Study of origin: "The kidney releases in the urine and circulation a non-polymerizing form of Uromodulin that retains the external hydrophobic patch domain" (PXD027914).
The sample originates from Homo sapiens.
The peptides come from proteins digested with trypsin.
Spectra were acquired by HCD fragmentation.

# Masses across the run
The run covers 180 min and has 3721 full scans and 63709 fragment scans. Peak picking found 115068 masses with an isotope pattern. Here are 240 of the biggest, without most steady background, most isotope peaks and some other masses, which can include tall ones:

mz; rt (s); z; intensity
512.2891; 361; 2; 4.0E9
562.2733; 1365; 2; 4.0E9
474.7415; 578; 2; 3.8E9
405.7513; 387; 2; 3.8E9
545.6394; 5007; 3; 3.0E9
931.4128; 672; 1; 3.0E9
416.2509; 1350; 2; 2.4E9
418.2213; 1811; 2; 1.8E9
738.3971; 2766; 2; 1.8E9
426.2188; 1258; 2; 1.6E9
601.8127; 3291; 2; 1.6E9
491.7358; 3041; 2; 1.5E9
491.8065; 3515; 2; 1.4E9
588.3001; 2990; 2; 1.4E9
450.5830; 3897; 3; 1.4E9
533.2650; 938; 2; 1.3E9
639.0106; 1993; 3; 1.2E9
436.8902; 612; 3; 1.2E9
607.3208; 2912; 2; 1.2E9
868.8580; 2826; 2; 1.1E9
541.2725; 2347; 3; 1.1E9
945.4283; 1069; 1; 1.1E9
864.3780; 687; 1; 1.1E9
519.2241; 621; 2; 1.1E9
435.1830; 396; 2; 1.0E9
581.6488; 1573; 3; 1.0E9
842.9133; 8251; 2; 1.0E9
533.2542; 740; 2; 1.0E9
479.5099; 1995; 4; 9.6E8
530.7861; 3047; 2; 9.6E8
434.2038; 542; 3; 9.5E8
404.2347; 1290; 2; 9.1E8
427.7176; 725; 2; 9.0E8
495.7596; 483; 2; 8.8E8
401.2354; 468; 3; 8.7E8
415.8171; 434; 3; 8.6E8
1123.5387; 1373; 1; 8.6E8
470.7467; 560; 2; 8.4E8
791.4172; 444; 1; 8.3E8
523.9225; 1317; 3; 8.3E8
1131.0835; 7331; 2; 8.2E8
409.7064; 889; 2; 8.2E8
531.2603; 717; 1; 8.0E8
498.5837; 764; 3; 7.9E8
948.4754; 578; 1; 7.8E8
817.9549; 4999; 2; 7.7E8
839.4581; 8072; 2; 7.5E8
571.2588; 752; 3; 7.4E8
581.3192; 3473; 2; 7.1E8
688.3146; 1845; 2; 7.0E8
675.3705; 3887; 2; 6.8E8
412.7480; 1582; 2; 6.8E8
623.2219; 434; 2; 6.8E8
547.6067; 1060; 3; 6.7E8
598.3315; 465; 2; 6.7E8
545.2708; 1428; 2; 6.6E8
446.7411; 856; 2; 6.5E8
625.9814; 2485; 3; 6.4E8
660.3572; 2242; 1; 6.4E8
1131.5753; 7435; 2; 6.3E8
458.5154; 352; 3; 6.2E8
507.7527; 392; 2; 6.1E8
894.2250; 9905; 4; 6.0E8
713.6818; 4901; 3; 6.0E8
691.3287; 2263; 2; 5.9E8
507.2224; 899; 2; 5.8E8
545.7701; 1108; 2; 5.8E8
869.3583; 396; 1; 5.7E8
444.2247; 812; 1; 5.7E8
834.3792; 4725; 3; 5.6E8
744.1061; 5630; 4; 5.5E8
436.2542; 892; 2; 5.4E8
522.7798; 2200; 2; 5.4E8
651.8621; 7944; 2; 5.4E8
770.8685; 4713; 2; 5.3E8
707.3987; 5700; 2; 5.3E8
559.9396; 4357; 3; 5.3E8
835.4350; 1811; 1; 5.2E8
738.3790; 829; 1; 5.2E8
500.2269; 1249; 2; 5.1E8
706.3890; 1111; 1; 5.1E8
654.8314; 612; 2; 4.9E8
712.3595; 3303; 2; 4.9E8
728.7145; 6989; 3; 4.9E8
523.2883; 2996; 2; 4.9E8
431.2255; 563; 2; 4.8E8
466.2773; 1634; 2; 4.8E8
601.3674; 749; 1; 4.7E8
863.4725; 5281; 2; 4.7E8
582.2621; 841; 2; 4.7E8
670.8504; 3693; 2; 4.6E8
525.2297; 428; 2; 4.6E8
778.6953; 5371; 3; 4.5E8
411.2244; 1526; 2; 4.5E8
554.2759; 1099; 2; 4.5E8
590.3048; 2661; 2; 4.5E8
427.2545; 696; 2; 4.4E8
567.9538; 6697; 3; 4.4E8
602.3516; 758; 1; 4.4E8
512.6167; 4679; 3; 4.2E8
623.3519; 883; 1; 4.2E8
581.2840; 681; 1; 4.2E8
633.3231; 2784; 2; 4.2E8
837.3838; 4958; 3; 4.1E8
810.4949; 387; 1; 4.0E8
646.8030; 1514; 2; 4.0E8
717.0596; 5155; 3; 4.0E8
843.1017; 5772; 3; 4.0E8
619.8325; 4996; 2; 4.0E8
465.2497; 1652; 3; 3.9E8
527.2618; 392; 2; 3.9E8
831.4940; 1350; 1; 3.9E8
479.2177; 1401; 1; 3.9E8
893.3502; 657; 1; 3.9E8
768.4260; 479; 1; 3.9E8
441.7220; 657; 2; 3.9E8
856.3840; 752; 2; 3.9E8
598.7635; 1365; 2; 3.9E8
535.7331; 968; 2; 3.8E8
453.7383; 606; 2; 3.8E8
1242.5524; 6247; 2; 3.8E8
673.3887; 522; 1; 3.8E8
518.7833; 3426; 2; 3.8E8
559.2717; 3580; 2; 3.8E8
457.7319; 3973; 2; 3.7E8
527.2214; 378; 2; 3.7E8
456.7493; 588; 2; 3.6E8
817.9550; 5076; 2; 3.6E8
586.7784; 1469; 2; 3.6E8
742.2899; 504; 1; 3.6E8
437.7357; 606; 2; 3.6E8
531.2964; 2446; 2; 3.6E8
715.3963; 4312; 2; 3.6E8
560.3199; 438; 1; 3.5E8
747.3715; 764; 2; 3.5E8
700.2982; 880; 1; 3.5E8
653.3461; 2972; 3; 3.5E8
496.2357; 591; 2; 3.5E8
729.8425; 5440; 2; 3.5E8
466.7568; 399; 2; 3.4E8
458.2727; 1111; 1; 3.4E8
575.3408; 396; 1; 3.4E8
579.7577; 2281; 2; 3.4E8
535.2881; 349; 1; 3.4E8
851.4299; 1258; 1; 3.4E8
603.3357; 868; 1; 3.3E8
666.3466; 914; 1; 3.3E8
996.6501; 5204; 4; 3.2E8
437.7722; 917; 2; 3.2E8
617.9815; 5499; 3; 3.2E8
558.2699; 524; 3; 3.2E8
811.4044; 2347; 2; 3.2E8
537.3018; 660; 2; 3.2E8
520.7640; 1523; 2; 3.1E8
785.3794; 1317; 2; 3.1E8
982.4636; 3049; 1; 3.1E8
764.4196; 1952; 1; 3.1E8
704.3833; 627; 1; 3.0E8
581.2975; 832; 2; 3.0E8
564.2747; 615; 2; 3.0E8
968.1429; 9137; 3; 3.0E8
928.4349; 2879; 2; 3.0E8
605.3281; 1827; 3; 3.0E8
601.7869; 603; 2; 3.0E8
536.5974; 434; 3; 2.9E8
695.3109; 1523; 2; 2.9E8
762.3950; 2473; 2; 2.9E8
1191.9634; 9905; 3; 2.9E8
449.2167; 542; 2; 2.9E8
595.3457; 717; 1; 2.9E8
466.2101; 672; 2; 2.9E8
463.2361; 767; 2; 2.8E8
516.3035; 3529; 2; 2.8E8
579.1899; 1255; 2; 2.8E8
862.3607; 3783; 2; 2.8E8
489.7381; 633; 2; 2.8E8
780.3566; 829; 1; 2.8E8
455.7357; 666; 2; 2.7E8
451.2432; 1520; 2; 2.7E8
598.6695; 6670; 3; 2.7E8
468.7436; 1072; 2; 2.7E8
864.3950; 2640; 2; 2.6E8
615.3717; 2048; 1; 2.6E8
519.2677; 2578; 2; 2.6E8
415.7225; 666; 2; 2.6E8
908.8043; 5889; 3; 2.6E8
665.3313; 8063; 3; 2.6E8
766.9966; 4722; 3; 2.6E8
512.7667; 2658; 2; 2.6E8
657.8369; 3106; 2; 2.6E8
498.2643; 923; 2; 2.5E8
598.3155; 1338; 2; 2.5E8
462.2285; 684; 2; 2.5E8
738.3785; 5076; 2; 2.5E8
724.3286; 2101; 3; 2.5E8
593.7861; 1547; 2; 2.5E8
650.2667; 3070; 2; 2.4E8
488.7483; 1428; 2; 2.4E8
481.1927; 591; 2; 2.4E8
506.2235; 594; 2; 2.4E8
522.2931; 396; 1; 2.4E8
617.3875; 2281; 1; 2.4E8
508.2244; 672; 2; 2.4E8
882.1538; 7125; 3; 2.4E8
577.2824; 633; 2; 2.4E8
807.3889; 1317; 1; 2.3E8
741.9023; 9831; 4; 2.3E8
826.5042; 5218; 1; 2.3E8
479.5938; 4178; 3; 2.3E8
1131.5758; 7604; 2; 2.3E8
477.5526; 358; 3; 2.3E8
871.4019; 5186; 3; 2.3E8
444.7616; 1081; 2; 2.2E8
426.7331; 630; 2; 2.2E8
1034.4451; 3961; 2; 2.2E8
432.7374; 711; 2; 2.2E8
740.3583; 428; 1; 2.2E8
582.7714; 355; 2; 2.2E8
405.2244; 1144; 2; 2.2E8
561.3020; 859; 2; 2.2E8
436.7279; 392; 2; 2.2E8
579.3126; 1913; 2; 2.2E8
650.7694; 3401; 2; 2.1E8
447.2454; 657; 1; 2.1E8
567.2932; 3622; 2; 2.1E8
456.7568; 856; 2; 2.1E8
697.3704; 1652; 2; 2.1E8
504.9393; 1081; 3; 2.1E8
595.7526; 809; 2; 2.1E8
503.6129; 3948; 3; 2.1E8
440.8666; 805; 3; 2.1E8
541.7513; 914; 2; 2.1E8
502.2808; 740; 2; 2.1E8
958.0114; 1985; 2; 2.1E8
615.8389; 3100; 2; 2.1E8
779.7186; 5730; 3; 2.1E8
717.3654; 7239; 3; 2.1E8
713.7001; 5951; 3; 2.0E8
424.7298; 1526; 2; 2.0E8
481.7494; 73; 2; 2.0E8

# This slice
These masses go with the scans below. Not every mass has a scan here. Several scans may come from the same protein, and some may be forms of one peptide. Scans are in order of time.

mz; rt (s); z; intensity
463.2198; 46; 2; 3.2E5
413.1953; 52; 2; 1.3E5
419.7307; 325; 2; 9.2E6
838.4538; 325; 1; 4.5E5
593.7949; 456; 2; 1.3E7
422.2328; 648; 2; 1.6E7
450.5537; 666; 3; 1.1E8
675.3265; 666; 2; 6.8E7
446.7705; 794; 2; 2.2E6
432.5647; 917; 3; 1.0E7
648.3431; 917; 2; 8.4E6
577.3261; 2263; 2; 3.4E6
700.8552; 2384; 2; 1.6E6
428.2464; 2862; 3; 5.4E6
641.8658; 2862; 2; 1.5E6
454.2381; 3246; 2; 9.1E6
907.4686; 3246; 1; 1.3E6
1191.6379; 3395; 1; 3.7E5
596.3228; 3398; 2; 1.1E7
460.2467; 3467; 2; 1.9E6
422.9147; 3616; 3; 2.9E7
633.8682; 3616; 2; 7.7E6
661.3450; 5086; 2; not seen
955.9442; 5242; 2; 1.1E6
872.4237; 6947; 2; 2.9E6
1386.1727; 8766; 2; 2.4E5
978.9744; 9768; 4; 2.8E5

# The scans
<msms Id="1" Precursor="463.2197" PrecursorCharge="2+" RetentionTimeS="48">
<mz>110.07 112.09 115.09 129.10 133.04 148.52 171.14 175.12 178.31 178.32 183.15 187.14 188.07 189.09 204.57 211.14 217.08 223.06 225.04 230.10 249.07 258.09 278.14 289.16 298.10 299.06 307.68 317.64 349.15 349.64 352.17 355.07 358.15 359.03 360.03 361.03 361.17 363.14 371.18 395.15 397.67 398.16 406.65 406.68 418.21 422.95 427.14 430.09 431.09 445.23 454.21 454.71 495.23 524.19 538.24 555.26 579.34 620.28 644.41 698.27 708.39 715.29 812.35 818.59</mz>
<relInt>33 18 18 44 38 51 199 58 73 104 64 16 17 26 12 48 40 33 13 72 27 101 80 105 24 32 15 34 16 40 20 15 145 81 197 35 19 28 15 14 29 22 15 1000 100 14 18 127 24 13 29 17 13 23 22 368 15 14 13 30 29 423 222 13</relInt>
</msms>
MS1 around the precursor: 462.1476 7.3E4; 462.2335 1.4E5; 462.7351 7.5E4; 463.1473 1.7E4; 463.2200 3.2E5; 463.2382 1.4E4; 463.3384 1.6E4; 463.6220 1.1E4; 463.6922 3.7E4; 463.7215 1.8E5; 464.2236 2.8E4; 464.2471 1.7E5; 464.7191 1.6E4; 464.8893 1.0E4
Peaks accounted for: 175.12 y1 | 289.16 y2 | 418.21 y3 | 555.26 y4 | 278.14 y4++ | 715.29 y5 | 358.15 y5++ | 812.35 y6 | 406.68 y6++ | 211.14 b2 | 371.18 b3 | 538.24 y4-NH3 | 698.27 y5-NH3 | 349.15 y5-H2O++ | 349.64 y5-NH3++ | 397.67 y6-H2O++ | 398.16 y6-NH3++ | 183.15 a2 | 454.21 precursor-H2O++ | 454.71 precursor-NH3++ | 230.10 int. PC(cam)-CO | 258.09 int. PC(cam) | 298.10 int. C(cam)H | 395.15 int. PC(cam)H | 427.14 int. C(cam)HE | 524.19 int. PC(cam)HE | 110.07 H immonium | 112.09 R-NH3 immonium | 133.04 C(cam) immonium
Proposed peptides:
#1 LPC(cam)HENR 0.99
Protein: Isoform C of Fibulin-1 (FBLN1, P23142-4)

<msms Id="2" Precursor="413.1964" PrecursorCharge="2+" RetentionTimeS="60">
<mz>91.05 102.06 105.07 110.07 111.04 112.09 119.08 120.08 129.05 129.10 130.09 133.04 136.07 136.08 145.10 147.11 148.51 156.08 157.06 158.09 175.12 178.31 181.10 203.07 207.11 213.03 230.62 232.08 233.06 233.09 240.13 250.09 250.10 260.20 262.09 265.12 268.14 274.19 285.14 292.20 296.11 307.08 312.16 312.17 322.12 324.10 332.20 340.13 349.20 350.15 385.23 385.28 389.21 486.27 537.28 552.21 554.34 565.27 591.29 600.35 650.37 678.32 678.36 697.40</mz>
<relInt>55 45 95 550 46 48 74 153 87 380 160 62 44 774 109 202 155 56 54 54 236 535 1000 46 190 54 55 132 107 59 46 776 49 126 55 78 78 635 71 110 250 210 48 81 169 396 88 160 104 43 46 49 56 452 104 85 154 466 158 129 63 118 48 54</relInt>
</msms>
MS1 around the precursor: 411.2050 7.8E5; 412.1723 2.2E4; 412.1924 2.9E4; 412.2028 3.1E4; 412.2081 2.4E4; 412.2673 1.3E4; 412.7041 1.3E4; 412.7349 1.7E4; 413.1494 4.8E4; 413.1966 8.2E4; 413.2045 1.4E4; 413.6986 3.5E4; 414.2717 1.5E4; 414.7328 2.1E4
Peaks accounted for: 175.12 y1 | 274.19 y2 | 389.21 y3 | 486.27 y4 | 312.17 y5++ | 203.07 b2 | 340.13 b3 | 552.21 b5 | 158.09 y1-NH3 | 322.12 b3-H2O | 312.16 int. PDV | 350.15 int. DHP | 110.07 H immonium | 112.09 R-NH3 immonium
Proposed peptides:
#1 SDHPDVR 0.98
Protein: Cytosolic 10-formyltetrahydrofolate dehydrogenase (ALDH1L1, O75891)

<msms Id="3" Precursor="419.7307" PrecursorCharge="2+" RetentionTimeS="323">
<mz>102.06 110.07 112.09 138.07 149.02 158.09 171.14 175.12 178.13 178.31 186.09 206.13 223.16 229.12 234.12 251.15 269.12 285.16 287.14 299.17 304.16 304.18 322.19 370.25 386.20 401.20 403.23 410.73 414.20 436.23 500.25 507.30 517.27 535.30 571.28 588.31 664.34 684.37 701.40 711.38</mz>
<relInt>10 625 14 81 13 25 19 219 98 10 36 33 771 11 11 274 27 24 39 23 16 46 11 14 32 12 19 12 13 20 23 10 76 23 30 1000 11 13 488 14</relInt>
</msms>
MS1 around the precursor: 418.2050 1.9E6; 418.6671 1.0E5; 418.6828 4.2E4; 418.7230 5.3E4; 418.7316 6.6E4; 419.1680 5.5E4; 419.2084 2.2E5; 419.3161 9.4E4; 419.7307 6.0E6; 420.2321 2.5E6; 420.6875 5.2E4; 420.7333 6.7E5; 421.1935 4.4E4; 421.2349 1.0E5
Peaks accounted for: 175.12 y1 | 304.16 y2 | 403.23 y3 | 517.27 y4 | 588.31 y5 | 701.40 y6 | 251.15 b2 | 322.19 b3 | 436.23 b4 | 535.30 b5 | 664.34 b6 | 158.09 y1-NH3 | 287.14 y2-NH3 | 386.20 y3-NH3 | 500.25 y4-NH3 | 571.28 y5-NH3 | 684.37 y6-NH3 | 304.18 b3-H2O | 223.16 a2 | 507.30 a5 | 410.73 precursor-H2O++ | 186.09 int. AN | 229.12 int. VE | 285.16 int. ANV | 299.17 int. IAN | 414.20 int. ANVE | 102.06 E immonium | 110.07 H immonium | 112.09 R-NH3 immonium
Proposed peptides:
#1 HIANVER 0.99
Protein: Gelsolin (GSN, P06396)

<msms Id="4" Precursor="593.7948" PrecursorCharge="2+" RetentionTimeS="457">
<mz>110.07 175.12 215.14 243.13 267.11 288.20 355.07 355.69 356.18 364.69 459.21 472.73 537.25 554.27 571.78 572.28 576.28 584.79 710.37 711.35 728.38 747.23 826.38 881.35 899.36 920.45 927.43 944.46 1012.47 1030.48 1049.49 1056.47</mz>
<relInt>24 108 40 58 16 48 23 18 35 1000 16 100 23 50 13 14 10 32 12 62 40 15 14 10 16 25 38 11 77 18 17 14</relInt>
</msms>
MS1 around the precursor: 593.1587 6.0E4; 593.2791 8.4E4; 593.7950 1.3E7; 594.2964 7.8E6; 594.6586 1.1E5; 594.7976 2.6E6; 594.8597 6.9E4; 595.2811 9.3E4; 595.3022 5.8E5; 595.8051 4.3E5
Peaks accounted for: 175.12 y1 | 728.38 y6 | 364.69 y6++ | 944.46 y8 | 472.73 y8++ | 537.25 y9++ | 243.13 b2 | 459.21 b4 | 1012.47 b9 | 710.37 y6-H2O | 711.35 y6-NH3 | 355.69 y6-H2O++ | 356.18 y6-NH3++ | 826.38 y7-NH3 | 927.43 y8-NH3 | 1056.47 y9-NH3 | 215.14 a2 | 584.79 precursor-H2O++ | 554.27 int. PANRD
Proposed peptides:
#1 IETDPANRDR 0.85
#2 another sequence or form 0.15
Protein: Gelsolin (GSN, P06396)

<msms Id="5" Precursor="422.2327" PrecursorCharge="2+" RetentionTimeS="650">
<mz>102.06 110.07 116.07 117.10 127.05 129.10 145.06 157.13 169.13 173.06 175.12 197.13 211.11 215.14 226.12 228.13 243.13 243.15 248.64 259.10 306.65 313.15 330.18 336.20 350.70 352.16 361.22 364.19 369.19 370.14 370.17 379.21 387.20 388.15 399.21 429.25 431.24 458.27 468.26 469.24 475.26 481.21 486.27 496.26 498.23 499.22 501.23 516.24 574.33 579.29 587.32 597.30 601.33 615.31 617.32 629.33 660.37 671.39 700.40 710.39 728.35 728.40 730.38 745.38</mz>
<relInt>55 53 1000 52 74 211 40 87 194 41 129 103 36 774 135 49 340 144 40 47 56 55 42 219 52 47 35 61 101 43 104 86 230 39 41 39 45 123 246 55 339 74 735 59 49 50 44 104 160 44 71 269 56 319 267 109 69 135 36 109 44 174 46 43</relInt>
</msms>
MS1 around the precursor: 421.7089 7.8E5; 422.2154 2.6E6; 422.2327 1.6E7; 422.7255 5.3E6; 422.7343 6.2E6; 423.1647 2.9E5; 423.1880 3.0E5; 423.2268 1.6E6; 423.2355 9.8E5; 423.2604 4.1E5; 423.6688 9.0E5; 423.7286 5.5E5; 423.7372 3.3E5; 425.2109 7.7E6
Peaks accounted for: 116.07 y1 | 215.14 y2 | 601.33 y6 | 730.38 y7 | 243.13 b2 | 501.23 b5 | 629.33 b6 | 728.40 b7 | 197.13 y2-H2O | 306.65 b6-NH3++ | 710.39 b7-H2O | 700.40 a7 | 259.10 int. GSN | 330.18 int. SNK | 387.20 int. GSNK | 388.15 int. EGSN | 429.25 int. SNKV | 102.06 E immonium
Proposed peptides:
#1 IEGSNKVP 0.95
Protein: Gelsolin (GSN, P06396)

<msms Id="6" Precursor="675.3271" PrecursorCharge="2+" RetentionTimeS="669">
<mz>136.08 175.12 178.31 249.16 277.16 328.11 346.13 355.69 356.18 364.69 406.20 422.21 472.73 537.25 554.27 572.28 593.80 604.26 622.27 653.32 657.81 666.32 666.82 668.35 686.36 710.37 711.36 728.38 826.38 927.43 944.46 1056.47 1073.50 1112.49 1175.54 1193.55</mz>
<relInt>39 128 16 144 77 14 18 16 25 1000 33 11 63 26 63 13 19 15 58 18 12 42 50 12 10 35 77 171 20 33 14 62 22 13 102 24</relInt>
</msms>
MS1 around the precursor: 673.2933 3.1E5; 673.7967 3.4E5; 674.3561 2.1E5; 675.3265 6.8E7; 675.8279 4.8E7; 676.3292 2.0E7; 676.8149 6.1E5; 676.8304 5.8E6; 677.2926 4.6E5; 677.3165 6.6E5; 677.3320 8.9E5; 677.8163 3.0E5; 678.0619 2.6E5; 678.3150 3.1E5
Against scan 4, this peptide measures about 163.06 Da heavier. Shared peaks include scan 4's y1, y6, y6++, y8, y8++ and y9++. Shifted by that mass: scan 4's b2 to 406.20 (b3 here), b4 to 622.27 (b5 here), b9 to 1175.54 (b10 here).
Peaks accounted for: 175.12 y1 | 728.38 y6 | 364.69 y6++ | 422.21 y7++ | 944.46 y8 | 472.73 y8++ | 1073.50 y9 | 537.25 y9++ | 593.80 y10++ | 277.16 b2 | 406.20 b3 | 622.27 b5 | 1175.54 b10 | 710.37 y6-H2O | 711.36 y6-NH3 | 355.69 y6-H2O++ | 356.18 y6-NH3++ | 826.38 y7-NH3 | 927.43 y8-NH3 | 1056.47 y9-NH3 | 604.26 b5-H2O | 249.16 a2 | 666.32 precursor-H2O++ | 666.82 precursor-NH3++ | 328.11 int. ETD-H2O | 346.13 int. ETD | 554.27 int. PANRD | 136.08 Y immonium
Proposed peptides:
#1 YIETDPANRDR 0.99
Protein: Gelsolin (GSN, P06396)

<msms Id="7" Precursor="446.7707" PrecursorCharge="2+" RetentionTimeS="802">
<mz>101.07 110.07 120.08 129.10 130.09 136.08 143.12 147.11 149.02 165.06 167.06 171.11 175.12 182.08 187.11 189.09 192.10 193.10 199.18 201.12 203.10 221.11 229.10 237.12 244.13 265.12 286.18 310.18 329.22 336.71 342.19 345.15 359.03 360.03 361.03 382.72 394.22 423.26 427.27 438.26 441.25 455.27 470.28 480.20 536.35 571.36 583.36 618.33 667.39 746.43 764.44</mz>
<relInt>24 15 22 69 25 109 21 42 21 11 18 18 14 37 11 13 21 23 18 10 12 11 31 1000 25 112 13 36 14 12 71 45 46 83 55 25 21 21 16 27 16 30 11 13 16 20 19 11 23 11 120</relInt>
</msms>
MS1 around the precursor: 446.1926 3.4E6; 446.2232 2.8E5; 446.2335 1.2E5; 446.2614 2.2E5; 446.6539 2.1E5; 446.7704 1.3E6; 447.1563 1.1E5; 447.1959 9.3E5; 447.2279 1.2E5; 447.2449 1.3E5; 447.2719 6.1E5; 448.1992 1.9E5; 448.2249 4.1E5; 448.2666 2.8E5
Peaks accounted for: 147.11 y1 | 310.18 y2 | 423.26 y3 | 536.35 y4 | 667.39 y5 | 764.44 y6 | 382.72 y6++ | 470.28 b4 | 583.36 b5 | 746.43 b6 | 129.10 y1-H2O | 130.09 y1-NH3 | 438.26 precursor-NH3++ | 136.08 Y immonium
Proposed peptides:
#1 KPMIIYK 0.99
Protein: Gelsolin (GSN, P06396)

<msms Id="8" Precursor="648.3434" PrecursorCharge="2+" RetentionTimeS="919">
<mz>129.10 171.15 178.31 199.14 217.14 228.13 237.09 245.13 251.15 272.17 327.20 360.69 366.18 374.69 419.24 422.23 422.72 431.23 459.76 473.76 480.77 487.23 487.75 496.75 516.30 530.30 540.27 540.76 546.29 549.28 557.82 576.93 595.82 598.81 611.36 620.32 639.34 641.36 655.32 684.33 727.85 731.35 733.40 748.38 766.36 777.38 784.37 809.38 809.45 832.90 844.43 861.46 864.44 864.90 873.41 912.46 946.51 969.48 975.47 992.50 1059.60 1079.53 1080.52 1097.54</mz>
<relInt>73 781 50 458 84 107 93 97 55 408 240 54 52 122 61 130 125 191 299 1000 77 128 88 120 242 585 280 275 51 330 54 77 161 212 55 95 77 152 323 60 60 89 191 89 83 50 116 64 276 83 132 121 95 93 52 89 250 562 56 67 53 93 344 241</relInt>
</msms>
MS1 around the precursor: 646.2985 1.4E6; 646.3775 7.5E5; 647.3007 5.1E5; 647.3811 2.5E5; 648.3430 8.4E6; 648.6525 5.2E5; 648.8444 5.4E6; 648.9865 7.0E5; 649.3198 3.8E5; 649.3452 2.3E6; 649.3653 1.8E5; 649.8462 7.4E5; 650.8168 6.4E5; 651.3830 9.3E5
Peaks accounted for: 237.09 y2 | 487.23 y4 | 655.32 y6 | 784.37 y7 | 912.46 y8 | 969.48 y9 | 1097.54 y10 | 549.28 y10++ | 598.81 y11++ | 199.14 b2 | 327.20 b3 | 641.36 b6 | 809.45 b8 | 946.51 b9 | 473.76 b9++ | 1059.60 b10 | 530.30 b10++ | 595.82 b11++ | 766.36 y7-H2O | 1079.53 y10-H2O | 1080.52 y10-NH3 | 540.76 y10-NH3++ | 171.15 a2 | 639.34 precursor-H2O++ | 217.14 int. LM-CO | 228.13 int. VQ | 245.13 int. LM | 251.15 int. HL | 419.24 int. PAHL
Proposed peptides:
#1 VVQGKEPAHLMS 0.99
Protein: Gelsolin (GSN, P06396)

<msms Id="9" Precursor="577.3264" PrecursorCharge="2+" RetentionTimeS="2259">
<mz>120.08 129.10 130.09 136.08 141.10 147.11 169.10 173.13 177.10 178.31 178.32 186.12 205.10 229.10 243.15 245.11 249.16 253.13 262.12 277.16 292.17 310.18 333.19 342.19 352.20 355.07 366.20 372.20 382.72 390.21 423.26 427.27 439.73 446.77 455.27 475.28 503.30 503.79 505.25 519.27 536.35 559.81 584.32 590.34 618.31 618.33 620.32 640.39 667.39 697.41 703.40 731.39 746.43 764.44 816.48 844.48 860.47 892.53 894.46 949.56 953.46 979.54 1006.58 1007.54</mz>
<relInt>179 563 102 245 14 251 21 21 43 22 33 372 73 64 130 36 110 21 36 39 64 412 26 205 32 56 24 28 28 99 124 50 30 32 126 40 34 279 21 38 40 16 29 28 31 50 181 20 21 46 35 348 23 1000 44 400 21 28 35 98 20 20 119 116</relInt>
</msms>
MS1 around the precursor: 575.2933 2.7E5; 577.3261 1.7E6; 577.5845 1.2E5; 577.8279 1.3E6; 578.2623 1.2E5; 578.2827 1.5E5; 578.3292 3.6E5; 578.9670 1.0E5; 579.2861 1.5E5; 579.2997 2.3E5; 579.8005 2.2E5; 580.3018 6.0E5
Relative to scan 7, the neutral mass is about 261.11 Da heavier. Recurring here: scan 7's y1, y2, y3, y4, y5, y6 and y6++. Shifted by that mass: scan 7's b4 to 731.39 (b7 here), b5 to 844.48 (b8 here), b6 to 1007.54 (b9 here).
Peaks accounted for: 147.11 y1 | 310.18 y2 | 423.26 y3 | 536.35 y4 | 667.39 y5 | 764.44 y6 | 382.72 y6++ | 892.53 y7 | 446.77 y7++ | 949.56 y8 | 475.28 y8++ | 1006.58 y9 | 503.79 y9++ | 205.10 b2 | 262.12 b3 | 390.21 b4 | 618.31 b6 | 731.39 b7 | 366.20 b7++ | 844.48 b8 | 1007.54 b9 | 129.10 y1-H2O | 130.09 y1-NH3 | 292.17 y2-H2O | 372.20 b4-H2O | 177.10 a2 | 703.40 a7 | 816.48 a8 | 979.54 a9 | 186.12 int. GK | 229.10 int. PM | 243.15 int. GGK | 249.16 int. IY-CO | 277.16 int. IY | 342.19 int. PMI | 455.27 int. PMII | 618.33 int. PMIIY | 120.08 F immonium | 136.08 Y immonium
Proposed peptides:
#1 FGGKPMIIYK 0.99
Protein: Gelsolin (GSN, P06396)

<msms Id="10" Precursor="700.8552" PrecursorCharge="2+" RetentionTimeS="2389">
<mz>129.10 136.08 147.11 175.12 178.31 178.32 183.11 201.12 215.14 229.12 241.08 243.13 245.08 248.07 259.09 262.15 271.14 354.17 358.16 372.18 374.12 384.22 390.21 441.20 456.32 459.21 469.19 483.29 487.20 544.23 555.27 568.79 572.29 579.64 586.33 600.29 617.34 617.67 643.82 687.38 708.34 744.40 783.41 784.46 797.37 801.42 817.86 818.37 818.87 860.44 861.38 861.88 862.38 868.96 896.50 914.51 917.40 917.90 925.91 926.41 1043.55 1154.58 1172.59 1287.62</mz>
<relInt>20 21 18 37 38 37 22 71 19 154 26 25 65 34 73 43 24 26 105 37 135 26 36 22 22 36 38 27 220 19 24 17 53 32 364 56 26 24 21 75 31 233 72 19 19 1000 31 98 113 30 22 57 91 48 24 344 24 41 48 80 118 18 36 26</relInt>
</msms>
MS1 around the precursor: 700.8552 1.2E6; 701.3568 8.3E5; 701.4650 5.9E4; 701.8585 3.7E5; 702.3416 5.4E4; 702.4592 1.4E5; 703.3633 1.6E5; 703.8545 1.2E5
Peaks accounted for: 175.12 y1 | 262.15 y2 | 390.21 y3 | 586.33 y5 | 687.38 y6 | 744.40 y7 | 801.42 y8 | 914.51 y9 | 1043.55 y10 | 1172.59 y11 | 1287.62 y12 | 229.12 b2 | 358.16 b3 | 487.20 b4 | 600.29 b5 | 783.41 y8-H2O | 896.50 y9-H2O | 1154.58 y11-H2O | 469.19 b4-H2O | 797.37 b8-H2O | 201.12 a2 | 459.21 a4 | 572.29 a5 | 215.14 int. EL-CO | 241.08 int. EE-H2O | 243.13 int. EL | 245.08 int. DE | 259.09 int. EE | 354.17 int. EEL-H2O | 372.18 int. EEL | 374.12 int. DEE
Proposed peptides:
#1 LDEELGGTPVQSR 0.99
Protein: Gelsolin (GSN, P06396)

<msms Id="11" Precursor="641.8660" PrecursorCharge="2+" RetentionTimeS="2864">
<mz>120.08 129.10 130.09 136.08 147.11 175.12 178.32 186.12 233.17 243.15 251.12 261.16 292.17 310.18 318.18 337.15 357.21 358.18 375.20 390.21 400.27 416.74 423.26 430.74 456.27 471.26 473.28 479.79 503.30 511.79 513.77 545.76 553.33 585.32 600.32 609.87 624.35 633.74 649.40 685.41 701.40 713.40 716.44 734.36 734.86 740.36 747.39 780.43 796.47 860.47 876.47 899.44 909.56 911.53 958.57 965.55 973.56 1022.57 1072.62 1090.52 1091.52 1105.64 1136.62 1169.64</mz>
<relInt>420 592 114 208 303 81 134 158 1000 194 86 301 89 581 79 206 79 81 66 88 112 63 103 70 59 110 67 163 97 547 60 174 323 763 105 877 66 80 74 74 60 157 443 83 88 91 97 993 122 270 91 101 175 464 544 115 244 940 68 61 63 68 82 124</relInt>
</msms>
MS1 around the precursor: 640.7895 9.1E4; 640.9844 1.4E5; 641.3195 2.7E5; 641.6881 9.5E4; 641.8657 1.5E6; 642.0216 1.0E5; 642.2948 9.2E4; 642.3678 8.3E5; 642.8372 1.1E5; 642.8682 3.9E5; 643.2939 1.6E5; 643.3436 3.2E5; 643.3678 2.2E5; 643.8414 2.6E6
Against scan 9, the neutral mass is about 129.08 Da heavier. Shared peaks include scan 9's y1, y2 and y3. Shifted by that mass, divided by the ion's charge: that scan's b6 to 747.39 (b7 here), b7 to 860.47 (b8 here), b7++ to 430.74 (b8++ here), b8 to 973.56 (b9 here), b9 to 1136.62 (b10 here).
Peaks accounted for: 147.11 y1 | 310.18 y2 | 423.26 y3 | 780.43 y6 | 965.55 y8 | 1022.57 y9 | 511.79 y9++ | 1169.64 y10 | 585.32 y10++ | 261.16 b2 | 318.18 b3 | 375.20 b4 | 503.30 b5 | 747.39 b7 | 860.47 b8 | 430.74 b8++ | 973.56 b9 | 1136.62 b10 | 129.10 y1-H2O | 130.09 y1-NH3 | 716.44 y6-CH4SO | 958.57 y9-CH4SO | 479.79 y9-CH4SO++ | 1105.64 y10-CH4SO | 553.33 y10-CH4SO++ | 292.17 b6-NH3++ | 796.47 b8-CH4SO | 909.56 b9-CH4SO | 1072.62 b10-CH4SO | 233.17 a2 | 609.87 precursor-CH4SO++ | 186.12 int. GK | 243.15 int. GGK | 358.18 int. PM(ox)I | 390.21 int. FGGK | 471.26 int. PM(ox)II | 120.08 F immonium | 136.08 Y immonium
Proposed peptides:
#1 LFGGKPM(ox)IIYK 0.85
#2 LFGGKP(ox)MIIYK 0.10
Protein: Gelsolin (GSN, P06396)

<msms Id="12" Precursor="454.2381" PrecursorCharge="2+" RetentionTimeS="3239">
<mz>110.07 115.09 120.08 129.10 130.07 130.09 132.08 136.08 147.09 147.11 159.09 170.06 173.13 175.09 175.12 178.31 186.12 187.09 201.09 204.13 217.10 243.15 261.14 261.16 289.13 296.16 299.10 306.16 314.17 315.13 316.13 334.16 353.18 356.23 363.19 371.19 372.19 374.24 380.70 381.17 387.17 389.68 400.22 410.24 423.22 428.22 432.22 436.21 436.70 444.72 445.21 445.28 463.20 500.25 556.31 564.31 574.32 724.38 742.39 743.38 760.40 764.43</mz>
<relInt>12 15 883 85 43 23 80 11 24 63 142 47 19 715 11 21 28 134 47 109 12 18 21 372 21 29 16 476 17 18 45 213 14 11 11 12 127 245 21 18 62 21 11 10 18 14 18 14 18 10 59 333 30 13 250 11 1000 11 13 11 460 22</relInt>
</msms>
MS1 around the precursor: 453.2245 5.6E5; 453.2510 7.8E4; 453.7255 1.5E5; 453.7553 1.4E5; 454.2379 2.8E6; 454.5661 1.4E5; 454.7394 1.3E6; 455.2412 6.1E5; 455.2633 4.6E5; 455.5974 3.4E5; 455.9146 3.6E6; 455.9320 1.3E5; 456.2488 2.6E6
Peaks accounted for: 147.11 y1 | 204.13 y2 | 261.16 y3 | 374.24 y4 | 445.28 y5 | 574.32 y6 | 760.40 y7 | 380.70 y7++ | 334.16 b2 | 463.20 b3 | 129.10 y1-H2O | 130.09 y1-NH3 | 186.12 y2-H2O | 243.15 y3-H2O | 356.23 y4-H2O | 556.31 y6-H2O | 742.39 y7-H2O | 743.38 y7-NH3 | 372.19 y7-NH3++ | 306.16 a2 | 201.09 int. EA | 296.16 int. EAL-H2O | 314.17 int. EAL | 316.13 int. WE | 371.19 int. EALG | 387.17 int. WEA | 500.25 int. WEAL | 120.08 F immonium | 159.09 W immonium
Proposed peptides:
#1 FWEALGGK 0.99
Protein: Gelsolin (GSN, P06396)

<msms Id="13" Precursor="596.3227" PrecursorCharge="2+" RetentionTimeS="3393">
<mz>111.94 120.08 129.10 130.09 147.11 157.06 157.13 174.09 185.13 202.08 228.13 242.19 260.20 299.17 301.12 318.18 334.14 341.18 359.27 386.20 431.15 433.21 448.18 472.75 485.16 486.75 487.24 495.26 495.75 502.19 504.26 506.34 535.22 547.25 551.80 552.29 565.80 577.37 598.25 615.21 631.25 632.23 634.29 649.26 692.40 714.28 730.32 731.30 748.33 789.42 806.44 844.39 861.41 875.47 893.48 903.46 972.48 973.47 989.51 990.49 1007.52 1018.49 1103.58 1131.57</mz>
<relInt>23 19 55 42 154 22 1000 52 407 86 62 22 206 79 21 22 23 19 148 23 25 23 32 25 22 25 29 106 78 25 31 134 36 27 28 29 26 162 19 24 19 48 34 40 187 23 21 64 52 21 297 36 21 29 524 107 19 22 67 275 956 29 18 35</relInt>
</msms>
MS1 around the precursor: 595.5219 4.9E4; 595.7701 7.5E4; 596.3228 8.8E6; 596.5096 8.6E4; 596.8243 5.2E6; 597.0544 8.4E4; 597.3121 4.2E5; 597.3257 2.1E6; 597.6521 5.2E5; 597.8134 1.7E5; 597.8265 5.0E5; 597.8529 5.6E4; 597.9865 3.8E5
Peaks accounted for: 147.11 y1 | 260.20 y2 | 359.27 y3 | 506.34 y4 | 577.37 y5 | 692.40 y6 | 806.44 y7 | 893.48 y8 | 1007.52 y9 | 504.26 y9++ | 185.13 b2 | 299.17 b3 | 386.20 b4 | 129.10 y1-H2O | 130.09 y1-NH3 | 242.19 y2-H2O | 789.42 y7-NH3 | 875.47 y8-H2O | 989.51 y9-H2O | 990.49 y9-NH3 | 495.26 y9-H2O++ | 495.75 y9-NH3++ | 1103.58 y10-NH3 | 551.80 y10-H2O++ | 552.29 y10-NH3++ | 598.25 b6-NH3 | 157.13 a2 | 174.09 int. NS-CO | 202.08 int. NS | 228.13 int. LN | 301.12 int. NDA | 318.18 int. AFV | 334.14 int. DAF | 431.15 int. NSND | 433.21 int. DAFV | 448.18 int. NDAF | 120.08 F immonium
Proposed peptides:
#1 ALNSNDAFVLK 0.99
Protein: Gelsolin (GSN, P06396)

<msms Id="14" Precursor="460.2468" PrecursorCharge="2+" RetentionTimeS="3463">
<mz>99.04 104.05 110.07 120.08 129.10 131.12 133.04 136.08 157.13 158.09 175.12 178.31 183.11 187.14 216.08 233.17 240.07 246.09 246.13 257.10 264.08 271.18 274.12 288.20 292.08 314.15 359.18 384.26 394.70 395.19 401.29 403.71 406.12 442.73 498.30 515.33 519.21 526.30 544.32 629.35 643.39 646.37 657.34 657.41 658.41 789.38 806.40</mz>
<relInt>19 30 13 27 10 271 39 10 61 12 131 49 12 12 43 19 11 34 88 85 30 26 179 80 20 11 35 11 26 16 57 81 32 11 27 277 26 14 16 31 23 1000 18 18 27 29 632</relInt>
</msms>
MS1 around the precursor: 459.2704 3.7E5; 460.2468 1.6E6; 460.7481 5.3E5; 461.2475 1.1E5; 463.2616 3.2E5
Peaks accounted for: 175.12 y1 | 288.20 y2 | 401.29 y3 | 515.33 y4 | 646.37 y5 | 274.12 b3 | 519.21 b5 | 158.09 y1-NH3 | 271.18 y2-NH3 | 384.26 y3-NH3 | 498.30 y4-NH3 | 629.35 y5-NH3 | 246.13 a3 | 246.09 int. MN | 359.18 int. MNL | 104.05 M immonium
Proposed peptides:
#1 AAMMNLLR 0.99
Protein: Inhibitor of nuclear factor kappa-B kinase subunit beta (IKBKB, O14920)

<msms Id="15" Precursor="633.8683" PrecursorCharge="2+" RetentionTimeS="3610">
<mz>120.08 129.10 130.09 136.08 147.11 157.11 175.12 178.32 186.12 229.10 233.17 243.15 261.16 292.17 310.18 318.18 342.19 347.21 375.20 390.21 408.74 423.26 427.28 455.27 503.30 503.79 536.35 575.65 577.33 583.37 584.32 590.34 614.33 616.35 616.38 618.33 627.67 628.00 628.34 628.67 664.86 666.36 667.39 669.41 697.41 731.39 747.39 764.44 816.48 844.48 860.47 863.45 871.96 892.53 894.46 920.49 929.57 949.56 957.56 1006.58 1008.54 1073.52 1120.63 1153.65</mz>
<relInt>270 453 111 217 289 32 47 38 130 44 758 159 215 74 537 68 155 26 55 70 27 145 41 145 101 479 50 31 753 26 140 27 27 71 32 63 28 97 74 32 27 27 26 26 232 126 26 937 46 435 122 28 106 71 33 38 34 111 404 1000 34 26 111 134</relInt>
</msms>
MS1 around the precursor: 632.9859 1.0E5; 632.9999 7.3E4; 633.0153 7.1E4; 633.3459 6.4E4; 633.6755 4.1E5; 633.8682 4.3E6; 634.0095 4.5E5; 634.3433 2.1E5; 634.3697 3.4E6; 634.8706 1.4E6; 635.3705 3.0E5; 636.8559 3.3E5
Compared with scan 11, this peptide measures about 16.00 Da lighter. Recurring here: scan 11's b2, b3, b4, b5, y1, y2 and y3. Shifted by that mass: that scan's b7 to 731.39, b8 to 844.48, b9 to 957.56, b10 to 1120.63, y6 to 764.44.
Peaks accounted for: 147.11 y1 | 310.18 y2 | 423.26 y3 | 536.35 y4 | 667.39 y5 | 764.44 y6 | 892.53 y7 | 949.56 y8 | 1006.58 y9 | 503.79 y9++ | 1153.65 y10 | 577.33 y10++ | 261.16 b2 | 318.18 b3 | 375.20 b4 | 503.30 b5 | 731.39 b7 | 844.48 b8 | 957.56 b9 | 1120.63 b10 | 129.10 y1-H2O | 130.09 y1-NH3 | 292.17 b6-NH3++ | 233.17 a2 | 347.21 a4 | 816.48 a8 | 929.57 a9 | 186.12 int. GK | 229.10 int. PM | 243.15 int. GGK | 342.19 int. PMI | 390.21 int. FGGK | 455.27 int. PMII | 618.33 int. PMIIY | 120.08 F immonium | 136.08 Y immonium
Proposed peptides:
#1 LFGGKPMIIYK 0.99
Protein: Gelsolin (GSN, P06396)

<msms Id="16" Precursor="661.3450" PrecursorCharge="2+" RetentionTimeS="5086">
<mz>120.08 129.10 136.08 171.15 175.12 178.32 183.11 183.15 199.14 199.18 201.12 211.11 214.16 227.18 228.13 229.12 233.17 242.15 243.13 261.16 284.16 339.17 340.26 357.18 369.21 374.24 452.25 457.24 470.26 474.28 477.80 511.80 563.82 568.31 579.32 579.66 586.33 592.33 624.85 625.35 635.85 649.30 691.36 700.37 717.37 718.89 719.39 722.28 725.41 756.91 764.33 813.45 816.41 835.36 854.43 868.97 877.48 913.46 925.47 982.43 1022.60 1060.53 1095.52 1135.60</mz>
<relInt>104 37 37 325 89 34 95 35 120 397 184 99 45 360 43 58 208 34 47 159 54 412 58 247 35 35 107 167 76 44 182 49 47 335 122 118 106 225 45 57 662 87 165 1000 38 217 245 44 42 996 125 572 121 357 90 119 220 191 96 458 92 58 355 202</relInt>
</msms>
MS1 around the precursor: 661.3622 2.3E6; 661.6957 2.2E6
Peaks accounted for: 374.24 y3 | 649.30 y5 | 764.33 y6 | 835.36 y7 | 982.43 y8 | 1095.52 y9 | 227.18 b2 | 340.26 b3 | 129.10 y1-H2O | 199.18 a2 | 120.08 F immonium
Proposed peptides:
#1 LIIFADC(cam)DLNK 0.99
Protein: Cytosolic 10-formyltetrahydrofolate dehydrogenase (ALDH1L1, O75891)

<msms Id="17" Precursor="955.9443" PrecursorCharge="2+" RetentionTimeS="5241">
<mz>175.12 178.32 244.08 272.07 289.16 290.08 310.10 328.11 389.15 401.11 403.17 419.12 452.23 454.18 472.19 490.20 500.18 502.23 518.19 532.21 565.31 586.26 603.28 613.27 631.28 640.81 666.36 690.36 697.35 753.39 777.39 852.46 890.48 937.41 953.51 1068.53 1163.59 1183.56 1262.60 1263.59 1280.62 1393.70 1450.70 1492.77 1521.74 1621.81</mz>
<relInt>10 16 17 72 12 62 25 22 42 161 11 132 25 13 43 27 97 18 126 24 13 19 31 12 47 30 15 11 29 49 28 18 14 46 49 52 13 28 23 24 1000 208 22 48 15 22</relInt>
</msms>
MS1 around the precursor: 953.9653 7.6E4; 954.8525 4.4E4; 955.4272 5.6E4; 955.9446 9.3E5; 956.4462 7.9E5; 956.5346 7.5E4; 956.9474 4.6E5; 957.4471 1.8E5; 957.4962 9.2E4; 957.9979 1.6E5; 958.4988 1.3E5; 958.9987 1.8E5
Peaks accounted for: 175.12 y1 | 289.16 y2 | 452.23 y3 | 565.31 y4 | 666.36 y5 | 753.39 y6 | 852.46 y7 | 953.51 y8 | 1068.53 y9 | 1183.56 y10 | 1280.62 y11 | 640.81 y11++ | 1393.70 y12 | 697.35 y12++ | 1492.77 y13 | 1621.81 y14 | 290.08 b2 | 419.12 b3 | 518.19 b4 | 631.28 b5 | 1262.60 y11-H2O | 1263.59 y11-NH3 | 272.07 b2-H2O | 401.11 b3-H2O | 500.18 b4-H2O | 613.27 b5-H2O | 490.20 a4 | 603.28 a5 | 328.11 int. PDD | 389.15 int. C(cam)EV | 502.23 int. C(cam)EVL
Proposed peptides:
#1 EC(cam)EVLPDDTVSTLYNR 0.99
Protein: Cytosolic 10-formyltetrahydrofolate dehydrogenase (ALDH1L1, O75891)

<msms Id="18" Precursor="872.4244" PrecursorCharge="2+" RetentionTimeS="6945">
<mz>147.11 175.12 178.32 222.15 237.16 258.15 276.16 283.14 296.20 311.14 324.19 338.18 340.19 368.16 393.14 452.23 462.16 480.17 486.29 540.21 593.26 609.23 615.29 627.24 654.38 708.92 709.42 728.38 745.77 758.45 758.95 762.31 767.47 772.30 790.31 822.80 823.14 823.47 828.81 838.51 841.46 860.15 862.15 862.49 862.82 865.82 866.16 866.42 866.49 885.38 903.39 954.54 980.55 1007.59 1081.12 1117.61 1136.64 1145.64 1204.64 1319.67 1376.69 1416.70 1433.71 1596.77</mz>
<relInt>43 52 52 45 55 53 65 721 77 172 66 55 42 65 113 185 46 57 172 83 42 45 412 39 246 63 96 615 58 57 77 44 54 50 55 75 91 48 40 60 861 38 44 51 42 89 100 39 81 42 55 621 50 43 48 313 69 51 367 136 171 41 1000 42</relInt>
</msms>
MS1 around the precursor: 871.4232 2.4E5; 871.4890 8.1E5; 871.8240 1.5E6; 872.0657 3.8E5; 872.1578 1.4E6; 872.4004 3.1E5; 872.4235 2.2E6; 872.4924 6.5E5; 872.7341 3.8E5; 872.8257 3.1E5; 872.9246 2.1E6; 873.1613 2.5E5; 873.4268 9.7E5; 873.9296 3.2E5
Peaks accounted for: 175.12 y1 | 338.18 y2 | 452.23 y3 | 615.29 y4 | 728.38 y5 | 841.46 y6 | 954.54 y7 | 1117.61 y8 | 1204.64 y9 | 1319.67 y10 | 1376.69 y11 | 1433.71 y12 | 1596.77 y13 | 311.14 b2 | 368.16 b3 | 540.21 b5 | 627.24 b6 | 790.31 b7 | 903.39 b8 | 1416.70 y12-NH3 | 609.23 b6-H2O | 772.30 b7-H2O | 885.38 b8-H2O | 283.14 a2 | 762.31 a7 | 393.14 int. YGGD
Proposed peptides:
#1 FYGGDSYIILYNYR 0.99
Protein: Gelsolin (GSN, P06396)

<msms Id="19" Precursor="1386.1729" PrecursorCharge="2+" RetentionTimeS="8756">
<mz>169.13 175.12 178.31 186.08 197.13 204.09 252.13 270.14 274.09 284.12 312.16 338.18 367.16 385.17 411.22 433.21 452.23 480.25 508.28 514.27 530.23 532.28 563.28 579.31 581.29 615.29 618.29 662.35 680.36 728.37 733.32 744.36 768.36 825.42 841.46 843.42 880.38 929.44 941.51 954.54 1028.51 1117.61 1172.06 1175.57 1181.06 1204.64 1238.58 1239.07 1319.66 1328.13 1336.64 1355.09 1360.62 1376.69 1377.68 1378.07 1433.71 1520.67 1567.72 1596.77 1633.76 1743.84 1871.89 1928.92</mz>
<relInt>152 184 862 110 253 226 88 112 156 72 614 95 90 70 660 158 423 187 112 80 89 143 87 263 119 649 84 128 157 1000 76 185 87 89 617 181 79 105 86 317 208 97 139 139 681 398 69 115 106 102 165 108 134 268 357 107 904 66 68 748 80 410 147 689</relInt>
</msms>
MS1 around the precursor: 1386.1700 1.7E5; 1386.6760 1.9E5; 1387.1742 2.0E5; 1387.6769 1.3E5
Against scan 18, the neutral mass is about 1027.50 Da heavier. Shared peaks include that scan's y6, y7, y8, y9, y10, y11, y12 and y13. Shifted by that mass: scan 18's b5 to 1567.72 (b15 here).
Peaks accounted for: 175.12 y1 | 338.18 y2 | 452.23 y3 | 615.29 y4 | 728.37 y5 | 841.46 y6 | 954.54 y7 | 1117.61 y8 | 1204.64 y9 | 1319.66 y10 | 1376.69 y11 | 1433.71 y12 | 1596.77 y13 | 1743.84 y14 | 1871.89 y15 | 1928.92 y16 | 1181.06 y20++ | 1238.58 y21++ | 1336.64 y23++ | 197.13 b2 | 411.22 b4 | 508.28 b5 | 579.31 b6 | 680.36 b7 | 843.42 b8 | 1028.51 b10 | 1175.57 b11 | 1567.72 b15 | 1172.06 y20-H2O++ | 1328.13 y23-NH3++ | 662.35 b7-H2O | 825.42 b8-H2O | 169.13 a2 | 252.13 int. PAT-H2O | 270.14 int. PAT | 284.12 int. DPA | 312.16 int. PVD | 385.17 int. DPAT | 433.21 int. PATY | 480.25 int. PVDPA | 581.29 int. PVDPAT | 618.29 int. PATYGQ | 1239.07 y21++ isotope
Proposed peptides:
#1 VPVDPATYGQFYGGDSYIILYNYR 0.99
Protein: Gelsolin (GSN, P06396)

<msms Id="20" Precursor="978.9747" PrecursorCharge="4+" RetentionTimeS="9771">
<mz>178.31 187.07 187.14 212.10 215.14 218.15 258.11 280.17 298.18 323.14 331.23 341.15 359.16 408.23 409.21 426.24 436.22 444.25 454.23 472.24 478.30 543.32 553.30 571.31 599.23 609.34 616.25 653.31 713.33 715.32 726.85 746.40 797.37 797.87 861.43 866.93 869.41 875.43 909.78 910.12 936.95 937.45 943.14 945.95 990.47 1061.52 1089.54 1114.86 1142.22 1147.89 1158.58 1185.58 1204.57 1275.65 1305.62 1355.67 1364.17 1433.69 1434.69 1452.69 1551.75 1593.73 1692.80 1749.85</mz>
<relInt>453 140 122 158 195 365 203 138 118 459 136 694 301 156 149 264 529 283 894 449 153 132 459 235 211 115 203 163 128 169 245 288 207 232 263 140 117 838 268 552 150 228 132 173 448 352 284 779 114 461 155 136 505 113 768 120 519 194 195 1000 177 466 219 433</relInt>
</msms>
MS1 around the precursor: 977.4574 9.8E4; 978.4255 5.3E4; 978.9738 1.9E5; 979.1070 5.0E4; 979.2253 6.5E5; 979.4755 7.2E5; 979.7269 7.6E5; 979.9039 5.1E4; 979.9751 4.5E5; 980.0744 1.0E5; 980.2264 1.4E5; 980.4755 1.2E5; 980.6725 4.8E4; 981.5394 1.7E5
Peaks accounted for: 218.15 y2 | 331.23 y3 | 478.30 y4 | 609.34 y5 | 746.40 y6 | 861.43 y7 | 990.47 y8 | 1089.54 y9 | 1204.57 y10 | 1305.62 y11 | 653.31 y11++ | 1452.69 y12 | 726.85 y12++ | 1551.75 y13 | 1749.85 y15 | 875.43 y15++ | 1364.17 y23++ | 909.78 y23+++ | 1061.52 y28+++ | 1114.86 y29+++ | 1147.89 y30+++ | 1185.58 y31+++ | 187.07 b2 | 258.11 b3 | 359.16 b4 | 472.24 b5 | 571.31 b6 | 1355.67 y23-NH3++ | 341.15 b4-H2O | 454.23 b5-H2O | 553.30 b6-H2O | 713.33 b7-H2O | 444.25 a5 | 543.32 a6 | 187.14 int. TL-CO | 215.14 int. TL | 280.17 int. PTV-H2O | 298.18 int. PTV | 910.12 y23+++ isotope
Proposed peptides:
#1 EGATLVC(cam)GGNQVPRPGFFFEPTVFTDVEDHMFIAK 0.99
Protein: Cytosolic 10-formyltetrahydrofolate dehydrogenase (ALDH1L1, O75891)

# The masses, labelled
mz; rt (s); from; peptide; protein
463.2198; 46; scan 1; LPC(cam)HENR; FBLN1
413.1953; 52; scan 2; SDHPDVR; ALDH1L1
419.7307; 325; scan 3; HIANVER; GSN
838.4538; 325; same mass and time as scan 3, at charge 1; HIANVER; GSN
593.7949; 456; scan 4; IETDPANRDR; GSN
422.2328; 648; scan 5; IEGSNKVP; GSN
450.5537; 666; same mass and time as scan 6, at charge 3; YIETDPANRDR; GSN
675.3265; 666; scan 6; YIETDPANRDR; GSN
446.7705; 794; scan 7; KPMIIYK; GSN
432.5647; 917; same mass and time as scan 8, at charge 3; VVQGKEPAHLMS; GSN
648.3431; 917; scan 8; VVQGKEPAHLMS; GSN
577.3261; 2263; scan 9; FGGKPMIIYK; GSN
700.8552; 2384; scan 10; LDEELGGTPVQSR; GSN
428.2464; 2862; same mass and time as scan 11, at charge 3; LFGGKPM(ox)IIYK (site uncertain); GSN
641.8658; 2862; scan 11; LFGGKPM(ox)IIYK (site uncertain); GSN
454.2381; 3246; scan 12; FWEALGGK; GSN
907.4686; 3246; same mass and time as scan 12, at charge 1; FWEALGGK; GSN
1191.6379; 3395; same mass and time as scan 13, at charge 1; ALNSNDAFVLK; GSN
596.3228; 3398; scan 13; ALNSNDAFVLK; GSN
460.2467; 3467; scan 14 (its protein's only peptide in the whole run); AAMMNLLR; IKBKB (rests on one peptide)
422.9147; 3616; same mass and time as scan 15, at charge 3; LFGGKPMIIYK; GSN
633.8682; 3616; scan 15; LFGGKPMIIYK; GSN
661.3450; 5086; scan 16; LIIFADC(cam)DLNK; ALDH1L1
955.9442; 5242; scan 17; EC(cam)EVLPDDTVSTLYNR; ALDH1L1
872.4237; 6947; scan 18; FYGGDSYIILYNYR; GSN
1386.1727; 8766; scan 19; VPVDPATYGQFYGGDSYIILYNYR; GSN
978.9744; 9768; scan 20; EGATLVC(cam)GGNQVPRPGFFFEPTVFTDVEDHMFIAK; ALDH1L1

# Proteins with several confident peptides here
- Scans 2, 16, 17 and 20: 4 peptides of Cytosolic 10-formyltetrahydrofolate dehydrogenase (ALDH1L1, O75891). These scans cover residues 151-166, 638-644, 680-690 and 768-802 of its 902 residues.
- Scans 3, 4, 5, 6, 7, 8, 9, 10, 11, 12, 13, 15, 18 and 19: 13 peptides of Gelsolin (GSN, P06396). These scans cover residues 413-419, 452-481, 513-548, 587-597, 641-648 and 730-740 of its 782 residues.